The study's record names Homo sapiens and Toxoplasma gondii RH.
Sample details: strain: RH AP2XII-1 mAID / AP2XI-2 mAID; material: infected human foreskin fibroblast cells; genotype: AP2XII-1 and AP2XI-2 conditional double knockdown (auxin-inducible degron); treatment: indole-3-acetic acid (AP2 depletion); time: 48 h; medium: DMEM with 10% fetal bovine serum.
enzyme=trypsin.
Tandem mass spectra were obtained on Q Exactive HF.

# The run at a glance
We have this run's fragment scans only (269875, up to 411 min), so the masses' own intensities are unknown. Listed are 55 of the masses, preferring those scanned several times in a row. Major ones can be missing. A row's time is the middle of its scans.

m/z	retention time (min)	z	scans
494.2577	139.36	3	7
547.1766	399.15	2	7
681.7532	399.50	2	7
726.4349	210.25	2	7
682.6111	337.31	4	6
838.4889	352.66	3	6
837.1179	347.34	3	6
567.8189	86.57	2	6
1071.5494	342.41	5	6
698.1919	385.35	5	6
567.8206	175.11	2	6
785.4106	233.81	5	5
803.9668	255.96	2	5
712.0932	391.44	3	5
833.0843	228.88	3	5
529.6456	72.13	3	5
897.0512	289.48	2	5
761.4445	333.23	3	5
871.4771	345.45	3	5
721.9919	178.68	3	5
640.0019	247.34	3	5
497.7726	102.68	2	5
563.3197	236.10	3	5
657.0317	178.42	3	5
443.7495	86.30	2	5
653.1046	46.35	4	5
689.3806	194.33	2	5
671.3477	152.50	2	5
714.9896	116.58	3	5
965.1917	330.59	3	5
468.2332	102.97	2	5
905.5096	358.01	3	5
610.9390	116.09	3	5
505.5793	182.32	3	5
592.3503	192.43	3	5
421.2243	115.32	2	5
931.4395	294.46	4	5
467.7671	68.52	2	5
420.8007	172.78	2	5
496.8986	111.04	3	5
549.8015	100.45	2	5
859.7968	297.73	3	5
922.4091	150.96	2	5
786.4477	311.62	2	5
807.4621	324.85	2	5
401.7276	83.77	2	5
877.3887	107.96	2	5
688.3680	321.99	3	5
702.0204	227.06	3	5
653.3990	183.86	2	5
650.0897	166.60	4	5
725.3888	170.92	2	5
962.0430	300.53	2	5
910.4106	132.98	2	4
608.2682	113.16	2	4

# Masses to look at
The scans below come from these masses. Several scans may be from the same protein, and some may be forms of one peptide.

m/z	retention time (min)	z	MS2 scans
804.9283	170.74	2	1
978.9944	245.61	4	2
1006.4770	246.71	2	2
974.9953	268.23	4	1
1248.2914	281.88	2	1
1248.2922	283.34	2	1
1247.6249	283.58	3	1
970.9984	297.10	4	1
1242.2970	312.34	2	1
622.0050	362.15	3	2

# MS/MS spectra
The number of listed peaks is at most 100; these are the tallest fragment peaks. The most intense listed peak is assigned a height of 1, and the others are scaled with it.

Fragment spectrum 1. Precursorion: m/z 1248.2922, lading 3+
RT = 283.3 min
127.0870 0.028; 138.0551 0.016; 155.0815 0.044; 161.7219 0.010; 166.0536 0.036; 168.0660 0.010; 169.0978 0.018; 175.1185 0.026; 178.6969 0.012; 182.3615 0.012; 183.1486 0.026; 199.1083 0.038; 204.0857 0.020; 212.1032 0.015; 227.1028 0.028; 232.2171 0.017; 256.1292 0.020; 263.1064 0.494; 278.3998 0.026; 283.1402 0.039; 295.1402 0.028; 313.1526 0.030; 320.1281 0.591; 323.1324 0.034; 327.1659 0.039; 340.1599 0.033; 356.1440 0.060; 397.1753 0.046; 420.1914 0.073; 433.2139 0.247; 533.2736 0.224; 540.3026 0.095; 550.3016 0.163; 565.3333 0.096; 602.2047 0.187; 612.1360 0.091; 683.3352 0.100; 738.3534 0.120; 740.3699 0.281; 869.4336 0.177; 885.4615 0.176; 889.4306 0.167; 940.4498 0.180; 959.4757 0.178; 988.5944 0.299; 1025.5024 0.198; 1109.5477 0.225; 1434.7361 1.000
Explained peaks: 1434.74 = b14, 320.13 = y3, 263.11 = y2, 433.21 = y4, 533.27 = b6-NH3, 959.48 = b10-NH3, 550.30 = b6, 565.33 = internal-PKPEI, 540.30 = internal-PDTII, 420.19 = b5-NH3, 356.14 = internal-PEE, 155.08 = b2, 283.14 = internal-PAN, 199.11 = y2-CH4SO, 166.05 = y1, 323.13 = b4-NH3, 340.16 = b4, 127.09 = a2, 227.10 = internal-PE, 256.13 = y3-CH4SO, 169.10 = internal-PA, 212.10 = internal-NP
Proposed sequence: GPANPLPDTIIVMDPKPEIPVVQPEEMDEGVLGPM(+15.99) selected as M+2
Match confidence: uncertain

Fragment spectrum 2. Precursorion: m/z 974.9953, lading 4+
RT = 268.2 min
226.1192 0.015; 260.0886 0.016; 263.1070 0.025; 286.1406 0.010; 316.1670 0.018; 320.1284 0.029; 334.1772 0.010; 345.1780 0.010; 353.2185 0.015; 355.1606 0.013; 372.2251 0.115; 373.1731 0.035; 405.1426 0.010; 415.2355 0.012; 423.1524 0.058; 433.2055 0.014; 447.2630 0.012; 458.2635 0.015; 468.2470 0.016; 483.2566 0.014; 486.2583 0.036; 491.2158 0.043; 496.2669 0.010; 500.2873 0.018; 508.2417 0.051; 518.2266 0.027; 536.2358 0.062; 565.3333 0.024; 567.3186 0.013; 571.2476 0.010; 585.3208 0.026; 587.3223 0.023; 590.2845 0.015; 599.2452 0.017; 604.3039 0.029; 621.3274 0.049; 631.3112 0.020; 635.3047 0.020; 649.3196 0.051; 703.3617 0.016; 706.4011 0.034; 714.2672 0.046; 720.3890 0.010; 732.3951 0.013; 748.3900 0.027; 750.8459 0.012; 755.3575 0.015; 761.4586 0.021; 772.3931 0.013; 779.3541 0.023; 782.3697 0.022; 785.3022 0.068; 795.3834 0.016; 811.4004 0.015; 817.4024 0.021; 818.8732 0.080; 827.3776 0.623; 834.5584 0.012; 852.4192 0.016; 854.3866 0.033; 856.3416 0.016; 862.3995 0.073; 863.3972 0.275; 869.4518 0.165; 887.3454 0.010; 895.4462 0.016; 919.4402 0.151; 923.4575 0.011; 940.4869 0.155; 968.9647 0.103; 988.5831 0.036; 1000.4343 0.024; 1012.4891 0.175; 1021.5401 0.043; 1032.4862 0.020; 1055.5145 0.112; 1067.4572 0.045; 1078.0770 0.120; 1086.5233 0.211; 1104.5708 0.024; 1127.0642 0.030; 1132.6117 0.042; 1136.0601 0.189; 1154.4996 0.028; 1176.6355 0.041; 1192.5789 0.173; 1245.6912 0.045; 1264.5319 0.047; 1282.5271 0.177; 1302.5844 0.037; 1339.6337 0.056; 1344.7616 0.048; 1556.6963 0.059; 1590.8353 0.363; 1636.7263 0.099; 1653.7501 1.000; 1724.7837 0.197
Explained peaks: 1590.84 = b15, 1724.78 = y16-H2O, 1078.08 = b20++, 1344.76 = b13, 1245.69 = b12, 1021.54 = b19++, 1132.61 = b11, 706.40 = b7, 320.13 = y3, 263.11 = y2, 433.21 = y4, 496.27 = b5
Proposed sequence: RGPANPLPDTIIVMDPKPEIPVVQPEEMDEGVLGPM(+15.99)
Match confidence: probable
Likely interfering peptide: YSGDLIVFSVLAPGC(+57.02)FHDAPNASQPQK (3+), giving 372.23 = y3, 423.15 = b4, 536.24 = b5, 649.32 = b6, 748.39 = b7, 772.39 = y7, 869.45 = y8, 940.49 = y9, 1055.51 = y10, 1192.58 = y11, 1339.63 = y12, 1556.70 = y14, 1653.75 = y15

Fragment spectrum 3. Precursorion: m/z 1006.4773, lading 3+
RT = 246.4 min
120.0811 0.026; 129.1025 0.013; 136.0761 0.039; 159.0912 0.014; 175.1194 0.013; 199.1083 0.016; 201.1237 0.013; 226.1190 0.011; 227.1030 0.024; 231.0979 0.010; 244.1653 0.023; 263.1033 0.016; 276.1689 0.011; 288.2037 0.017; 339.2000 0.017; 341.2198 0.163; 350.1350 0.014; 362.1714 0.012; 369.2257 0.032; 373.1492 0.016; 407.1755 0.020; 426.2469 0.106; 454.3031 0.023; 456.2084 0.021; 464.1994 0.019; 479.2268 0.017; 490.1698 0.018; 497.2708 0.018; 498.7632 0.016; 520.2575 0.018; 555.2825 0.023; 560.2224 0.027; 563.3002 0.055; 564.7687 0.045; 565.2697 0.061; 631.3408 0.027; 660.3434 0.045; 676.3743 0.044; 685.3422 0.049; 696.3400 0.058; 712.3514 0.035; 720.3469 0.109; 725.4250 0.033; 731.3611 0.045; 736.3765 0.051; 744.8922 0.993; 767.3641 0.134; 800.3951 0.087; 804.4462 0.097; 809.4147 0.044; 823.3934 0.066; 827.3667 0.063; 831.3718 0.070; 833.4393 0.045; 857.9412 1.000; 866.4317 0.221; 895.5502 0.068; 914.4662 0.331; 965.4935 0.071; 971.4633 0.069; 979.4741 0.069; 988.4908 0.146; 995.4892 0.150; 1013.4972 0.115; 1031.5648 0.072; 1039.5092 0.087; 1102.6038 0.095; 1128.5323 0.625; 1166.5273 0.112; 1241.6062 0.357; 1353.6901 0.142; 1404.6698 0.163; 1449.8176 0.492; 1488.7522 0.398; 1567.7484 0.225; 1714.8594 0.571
Explained peaks: 857.94 = y15++, 744.89 = y13++, 1128.53 = y20++, 1714.86 = y15, 1488.75 = y13, 800.40 = y14-H2O++, 736.38 = y13-NH3++, 809.41 = y14++, 136.08 = immonium Y, 120.08 = immonium F, 227.10 = internal-PE, 288.20 = y2, 199.11 = internal-PE-CO, 175.12 = y1
Proposed sequence: HSPPDDLGSSFYPELGPYSSRDPEVLR
Match confidence: uncertain

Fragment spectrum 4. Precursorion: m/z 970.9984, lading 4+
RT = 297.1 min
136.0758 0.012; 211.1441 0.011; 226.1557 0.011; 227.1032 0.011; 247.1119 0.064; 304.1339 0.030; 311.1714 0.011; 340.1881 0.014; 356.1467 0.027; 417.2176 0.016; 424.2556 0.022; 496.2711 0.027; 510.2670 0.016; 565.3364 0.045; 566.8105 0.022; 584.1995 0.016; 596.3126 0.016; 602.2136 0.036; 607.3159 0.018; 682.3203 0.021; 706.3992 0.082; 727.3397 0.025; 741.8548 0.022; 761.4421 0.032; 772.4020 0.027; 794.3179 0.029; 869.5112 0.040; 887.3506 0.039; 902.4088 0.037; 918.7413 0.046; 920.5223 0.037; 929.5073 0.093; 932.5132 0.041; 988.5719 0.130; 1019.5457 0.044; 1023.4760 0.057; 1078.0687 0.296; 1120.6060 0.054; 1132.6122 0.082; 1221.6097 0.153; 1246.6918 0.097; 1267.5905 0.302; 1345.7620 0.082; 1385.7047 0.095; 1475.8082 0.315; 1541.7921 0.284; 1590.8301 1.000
Compared with scan 2, this peptide measures about 15.99 Da lighter. Shared peaks include scan 2's b5, b7, b11 and b15. Shifted by that mass: that scan's y2 to 247.11, y3 to 304.13, y4 to 417.22.
Explained peaks: 1590.83 = b15, 1475.81 = b14, 1132.61 = b11, 706.40 = b7, 247.11 = y2, 565.34 = internal-PKPEI, 602.21 = internal-PEEMD, 304.13 = y3, 356.15 = internal-PEE, 496.27 = b5, 424.26 = internal-PVVQ, 566.81 = b11++, 510.27 = b10++, 417.22 = y4, 340.19 = internal-PEI, 227.10 = internal-PE, 211.14 = internal-PL, 226.16 = internal-PK
Proposed sequence: RGPANPLPDTIIVMDPKPEIPVVQPEEMDEGVLGPM
Match confidence: probable

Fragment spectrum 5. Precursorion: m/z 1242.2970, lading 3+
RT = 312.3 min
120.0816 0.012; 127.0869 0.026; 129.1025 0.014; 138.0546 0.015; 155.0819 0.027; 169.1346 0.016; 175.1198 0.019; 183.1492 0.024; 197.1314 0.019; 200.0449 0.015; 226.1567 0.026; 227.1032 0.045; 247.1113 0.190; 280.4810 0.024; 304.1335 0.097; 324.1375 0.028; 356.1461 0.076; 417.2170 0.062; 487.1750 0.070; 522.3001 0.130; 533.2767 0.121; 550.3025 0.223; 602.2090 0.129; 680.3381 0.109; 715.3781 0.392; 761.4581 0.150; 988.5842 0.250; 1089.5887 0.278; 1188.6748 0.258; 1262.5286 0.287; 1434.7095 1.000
Compared with scan 4, the neutral mass is about 156.10 Da lighter. The peaks in common include scan 4's y2, y3 and y4. Shifted by that mass: scan 4's b7 to 550.30 (b6 here), b15 to 1434.71 (b14 here).
Explained peaks: 1434.71 = b14, 1089.59 = b11, 1188.67 = b12, 550.30 = b6, 247.11 = y2, 533.28 = b6-NH3, 304.13 = y3, 356.15 = internal-PEE, 417.22 = y4, 227.10 = internal-PE, 155.08 = b2, 127.09 = a2, 226.16 = internal-PK
Proposed sequence: GPANPLPDTIIVMDPKPEIPVVQPEEMDEGVLGPM
Match confidence: uncertain

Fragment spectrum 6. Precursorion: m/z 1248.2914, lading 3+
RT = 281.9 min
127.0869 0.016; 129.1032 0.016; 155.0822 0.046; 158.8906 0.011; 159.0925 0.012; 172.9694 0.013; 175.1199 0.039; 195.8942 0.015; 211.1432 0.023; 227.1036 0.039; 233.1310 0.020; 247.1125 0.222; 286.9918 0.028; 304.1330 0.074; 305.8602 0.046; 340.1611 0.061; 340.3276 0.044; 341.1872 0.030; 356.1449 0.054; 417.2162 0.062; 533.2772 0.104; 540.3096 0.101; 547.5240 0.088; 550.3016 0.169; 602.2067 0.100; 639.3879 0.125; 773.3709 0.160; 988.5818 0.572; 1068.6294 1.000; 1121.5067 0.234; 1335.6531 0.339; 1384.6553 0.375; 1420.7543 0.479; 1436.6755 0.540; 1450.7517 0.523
Explained peaks: 1450.75 = b14, 247.11 = y2, 550.30 = b6, 533.28 = b6-NH3, 304.13 = y3, 417.22 = y4, 340.16 = b4, 356.14 = internal-PEE, 155.08 = b2, 127.09 = a2
Proposed sequence: GPANPLPDTIIVM(+15.99)DPKPEIPVVQPEEMDEGVLGPM selected as M+2
Match confidence: uncertain
Other contenders: GPANPLPDTIIVMDPKPEIPVVQPEEM(+15.99)DEGVLGPM selected as M+2, outside chance

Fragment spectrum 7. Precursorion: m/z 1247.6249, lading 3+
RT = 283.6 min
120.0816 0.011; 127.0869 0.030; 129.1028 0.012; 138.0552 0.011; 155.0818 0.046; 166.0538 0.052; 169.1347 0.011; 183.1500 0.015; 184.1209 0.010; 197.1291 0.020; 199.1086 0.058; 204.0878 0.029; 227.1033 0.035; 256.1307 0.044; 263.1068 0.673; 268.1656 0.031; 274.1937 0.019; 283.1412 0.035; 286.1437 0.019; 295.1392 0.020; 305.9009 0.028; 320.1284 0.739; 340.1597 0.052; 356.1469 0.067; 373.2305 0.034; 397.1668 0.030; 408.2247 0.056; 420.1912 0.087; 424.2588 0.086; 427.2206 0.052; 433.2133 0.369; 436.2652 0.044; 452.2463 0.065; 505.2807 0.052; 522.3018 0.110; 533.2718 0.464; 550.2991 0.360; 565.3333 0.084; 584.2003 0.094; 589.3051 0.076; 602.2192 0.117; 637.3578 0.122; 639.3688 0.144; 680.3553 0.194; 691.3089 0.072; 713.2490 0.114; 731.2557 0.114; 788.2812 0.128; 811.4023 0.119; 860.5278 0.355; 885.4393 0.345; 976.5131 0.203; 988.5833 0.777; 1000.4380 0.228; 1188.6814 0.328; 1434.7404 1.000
Against scan 2, this peptide measures about 156.10 Da lighter. Shared peaks include that scan's y2, y3 and y4. Moved by the same mass: scan 2's b5 to 340.16 (b4 here), b7 to 550.30 (b6 here), b11 to 976.51 (b10 here), b15 to 1434.74 (b14 here).
Explained peaks: 1434.74 = b14, 320.13 = y3, 263.11 = y2, 533.27 = b6-NH3, 433.21 = y4, 550.30 = b6, 976.51 = b10, 639.37 = internal-PDTIIV, 637.36 = internal-PLPDTI, 602.22 = internal-PEEMD, 731.26 = internal-PEEMDE, 522.30 = a6, 420.19 = b5-NH3, 424.26 = internal-PVVQ, 565.33 = internal-PKPEI, 589.31 = y6, 356.15 = internal-PEE, 199.11 = y2-CH4SO, 166.05 = y1, 340.16 = b4, 427.22 = internal-LPDT, 155.08 = b2, 256.13 = y3-CH4SO, 227.10 = internal-PE, 283.14 = internal-PAN, 268.17 = internal-LGP, 127.09 = a2, 197.13 = internal-PV, 169.13 = internal-PV-CO
Proposed sequence: GPANPLPDTIIVMDPKPEIPVVQPEEMDEGVLGPM(+15.99)
Match confidence: probable

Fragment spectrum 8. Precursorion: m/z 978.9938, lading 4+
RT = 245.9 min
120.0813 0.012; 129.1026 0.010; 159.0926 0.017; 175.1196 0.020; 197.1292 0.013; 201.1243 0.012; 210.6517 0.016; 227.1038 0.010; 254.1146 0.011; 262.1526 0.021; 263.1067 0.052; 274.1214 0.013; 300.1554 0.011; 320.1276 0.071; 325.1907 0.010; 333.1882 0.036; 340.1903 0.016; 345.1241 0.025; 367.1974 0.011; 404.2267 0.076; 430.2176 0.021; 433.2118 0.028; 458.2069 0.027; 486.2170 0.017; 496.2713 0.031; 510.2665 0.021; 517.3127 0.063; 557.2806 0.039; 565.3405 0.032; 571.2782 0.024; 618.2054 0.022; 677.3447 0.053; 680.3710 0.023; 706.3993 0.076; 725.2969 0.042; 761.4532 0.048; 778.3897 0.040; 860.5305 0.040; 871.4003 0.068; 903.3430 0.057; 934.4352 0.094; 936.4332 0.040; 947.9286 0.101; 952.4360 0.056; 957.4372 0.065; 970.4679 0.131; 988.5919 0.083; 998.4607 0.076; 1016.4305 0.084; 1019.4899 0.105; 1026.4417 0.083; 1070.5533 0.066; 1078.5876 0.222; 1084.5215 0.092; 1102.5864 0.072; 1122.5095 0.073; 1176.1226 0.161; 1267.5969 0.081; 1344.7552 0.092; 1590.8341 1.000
Relative to scan 2, the neutral mass is about 15.99 Da heavier. Recurring here: scan 2's b7, b13, b15, y2, y3 and y4.
Explained peaks: 1590.83 = b15, 1344.76 = b13, 706.40 = b7, 320.13 = y3, 263.11 = y2, 433.21 = y4, 618.21 = internal-PEEM(+15.99)D, 510.27 = b10++
Proposed sequence: RGPANPLPDTIIVMDPKPEIPVVQPEEM(+15.99)DEGVLGPM(+15.99)
Match confidence: favoured
Other contenders: RGPANPLPDTIIVM(+15.99)DPKPEIPVVQPEEMDEGVLGPM(+15.99), outside chance

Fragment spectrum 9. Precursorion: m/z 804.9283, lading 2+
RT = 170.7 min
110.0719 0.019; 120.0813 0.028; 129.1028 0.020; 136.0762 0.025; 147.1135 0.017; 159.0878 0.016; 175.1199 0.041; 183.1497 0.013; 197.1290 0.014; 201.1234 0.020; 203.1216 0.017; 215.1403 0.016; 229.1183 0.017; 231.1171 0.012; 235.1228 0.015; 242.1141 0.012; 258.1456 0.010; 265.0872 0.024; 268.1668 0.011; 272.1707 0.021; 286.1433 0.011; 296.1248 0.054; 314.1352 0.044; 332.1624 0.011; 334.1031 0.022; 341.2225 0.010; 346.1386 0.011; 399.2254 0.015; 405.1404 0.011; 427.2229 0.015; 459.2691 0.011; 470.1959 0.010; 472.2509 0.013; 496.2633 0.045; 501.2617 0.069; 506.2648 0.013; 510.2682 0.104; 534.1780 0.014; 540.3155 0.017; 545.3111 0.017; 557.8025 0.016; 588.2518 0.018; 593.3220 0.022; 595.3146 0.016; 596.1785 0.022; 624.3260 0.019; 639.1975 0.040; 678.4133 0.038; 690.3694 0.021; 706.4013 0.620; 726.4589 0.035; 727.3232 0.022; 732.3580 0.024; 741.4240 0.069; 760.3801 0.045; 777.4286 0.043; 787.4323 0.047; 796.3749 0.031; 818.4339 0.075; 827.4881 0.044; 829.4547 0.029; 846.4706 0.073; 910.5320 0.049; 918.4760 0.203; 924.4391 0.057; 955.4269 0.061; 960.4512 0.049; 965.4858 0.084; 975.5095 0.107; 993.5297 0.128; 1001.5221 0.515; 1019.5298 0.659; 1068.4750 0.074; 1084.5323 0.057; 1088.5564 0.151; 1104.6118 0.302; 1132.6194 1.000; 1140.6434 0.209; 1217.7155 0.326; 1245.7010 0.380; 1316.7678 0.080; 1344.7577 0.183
Relative to scan 4, the neutral mass is about 2272.12 Da lighter. Shared peaks include scan 4's b5, b7, b10++ and b11.
Explained peaks: 1132.62 = b11, 1019.53 = b10, 706.40 = b7, 1001.52 = b10-H2O, 1245.70 = b12, 1104.61 = a11, 918.48 = b9, 1344.76 = b13, 510.27 = b10++, 1316.77 = a13, 501.26 = b10-H2O++, 296.12 = internal-PDT-H2O, 496.26 = b5, 314.14 = internal-PDT, 265.09 = y2, 593.32 = b6, 203.12 = internal-VM-CO, 557.80 = b11-H2O++, 215.14 = internal-TI, 427.22 = internal-LPDT, 197.13 = internal-TI-H2O, 231.12 = internal-VM, 346.14 = y3-H2O
Proposed sequence: RGPANPLPDTIIVMD
Match confidence: secure

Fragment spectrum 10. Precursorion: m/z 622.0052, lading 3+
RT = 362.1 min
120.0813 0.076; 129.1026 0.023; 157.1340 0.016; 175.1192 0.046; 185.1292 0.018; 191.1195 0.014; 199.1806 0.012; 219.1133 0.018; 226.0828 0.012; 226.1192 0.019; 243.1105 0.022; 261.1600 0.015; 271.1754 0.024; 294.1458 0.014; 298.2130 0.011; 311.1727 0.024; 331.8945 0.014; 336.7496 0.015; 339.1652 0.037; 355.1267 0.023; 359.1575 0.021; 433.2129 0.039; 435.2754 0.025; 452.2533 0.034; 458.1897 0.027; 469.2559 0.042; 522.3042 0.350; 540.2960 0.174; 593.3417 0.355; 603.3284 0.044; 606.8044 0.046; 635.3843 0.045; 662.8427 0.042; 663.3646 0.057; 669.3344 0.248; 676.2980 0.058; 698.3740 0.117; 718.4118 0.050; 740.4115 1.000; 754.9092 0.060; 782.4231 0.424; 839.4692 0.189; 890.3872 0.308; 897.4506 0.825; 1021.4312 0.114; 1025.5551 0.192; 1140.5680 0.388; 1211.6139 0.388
Explained peaks: 897.45 = y7, 782.42 = y6, 1211.61 = y10, 1140.57 = y9, 522.30 = b5-H2O, 669.33 = y5, 1025.56 = y8, 839.47 = b8, 540.30 = y4, 698.37 = b13++, 120.08 = immonium F, 754.91 = y13++, 175.12 = y1, 635.38 = b6-H2O, 662.84 = y11++, 469.26 = y3, 339.17 = b3-NH3, 452.25 = b4-NH3, 243.11 = b2, 359.16 = internal-DKD, 219.11 = internal-AF, 185.13 = internal-LA, 157.13 = internal-LA-CO, 191.12 = internal-AF-CO, 226.08 = b2-NH3, 298.21 = internal-LLA
Proposed sequence: QNLLALADKDLEAFFR
Match confidence: secure
Likely interfering peptide: FGVEQDVDMVFASFIR (3+), giving 433.21 = b4, 435.28 = y3, 593.34 = y5, 676.30 = b6, 740.41 = y6, 890.39 = b8, 1021.43 = b9

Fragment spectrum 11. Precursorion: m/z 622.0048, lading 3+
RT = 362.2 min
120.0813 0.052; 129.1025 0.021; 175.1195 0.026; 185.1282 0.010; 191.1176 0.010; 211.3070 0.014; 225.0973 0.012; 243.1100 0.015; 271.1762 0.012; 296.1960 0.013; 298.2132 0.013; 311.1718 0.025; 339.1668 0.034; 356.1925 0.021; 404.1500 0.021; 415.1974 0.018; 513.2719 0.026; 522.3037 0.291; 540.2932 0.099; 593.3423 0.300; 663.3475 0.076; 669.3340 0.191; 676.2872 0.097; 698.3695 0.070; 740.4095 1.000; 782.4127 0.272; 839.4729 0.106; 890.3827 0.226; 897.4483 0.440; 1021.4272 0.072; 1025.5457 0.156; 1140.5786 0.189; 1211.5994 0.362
Same precursor as scan 10 and at about the same time. The peaks in common include that scan's y1, y4, y5, y6, y7, y8, y9 and y10.
Explained peaks: 897.45 = y7, 1211.60 = y10, 522.30 = b5-H2O, 782.41 = y6, 669.33 = y5, 1140.58 = y9, 1025.55 = y8, 839.47 = b8, 540.29 = y4, 698.37 = b13++, 120.08 = immonium F, 339.17 = b3-NH3, 513.27 = y8++, 175.12 = y1, 356.19 = b3, 243.11 = b2, 298.21 = internal-LLA, 225.10 = b2-H2O, 185.13 = internal-LA
Proposed sequence: QNLLALADKDLEAFFR
Match confidence: secure

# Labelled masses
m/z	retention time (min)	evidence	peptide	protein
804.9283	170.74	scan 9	RGPANPLPDTIIVMD	40S ribosomal protein S3 (A0A125YYN8)
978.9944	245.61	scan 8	RGPANPLPDTIIVMDPKPEIPVVQPEEM(+15.99)DEGVLGPM(+15.99) (site uncertain)	40S ribosomal protein S3 (A0A125YYN8)
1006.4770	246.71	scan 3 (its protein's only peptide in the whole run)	HSPPDDLGSSFYPELGPYSSRDPEVLR (uncertain)	MANEAL, if the peptide is right (rests on one peptide)
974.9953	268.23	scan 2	RGPANPLPDTIIVMDPKPEIPVVQPEEMDEGVLGPM(+15.99)	40S ribosomal protein S3 (A0A125YYN8)
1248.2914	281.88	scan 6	GPANPLPDTIIVM(+15.99)DPKPEIPVVQPEEMDEGVLGPM selected as M+2 (only a guess)	40S ribosomal protein S3 (A0A125YYN8), if the peptide is right
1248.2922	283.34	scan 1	GPANPLPDTIIVMDPKPEIPVVQPEEMDEGVLGPM(+15.99) selected as M+2 (uncertain)	40S ribosomal protein S3 (A0A125YYN8), if the peptide is right
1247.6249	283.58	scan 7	GPANPLPDTIIVMDPKPEIPVVQPEEMDEGVLGPM(+15.99)	40S ribosomal protein S3 (A0A125YYN8)
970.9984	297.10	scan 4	RGPANPLPDTIIVMDPKPEIPVVQPEEMDEGVLGPM	40S ribosomal protein S3 (A0A125YYN8)
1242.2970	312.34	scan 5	GPANPLPDTIIVMDPKPEIPVVQPEEMDEGVLGPM (uncertain)	40S ribosomal protein S3 (A0A125YYN8), if the peptide is right
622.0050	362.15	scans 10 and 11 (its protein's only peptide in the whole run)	QNLLALADKDLEAFFR	Tyrosine kinase-like (TKL) protein (V5B524) (rests on one peptide)

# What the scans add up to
- Scans 2, 4, 7, 8 and 9: 3 peptides of 40S ribosomal protein S3 (TGVEG_232300, A0A125YYN8, Toxoplasma gondii). These scans cover residues 220-255 of its 255 residues. Scans 1, 5 and 6 may belong here too.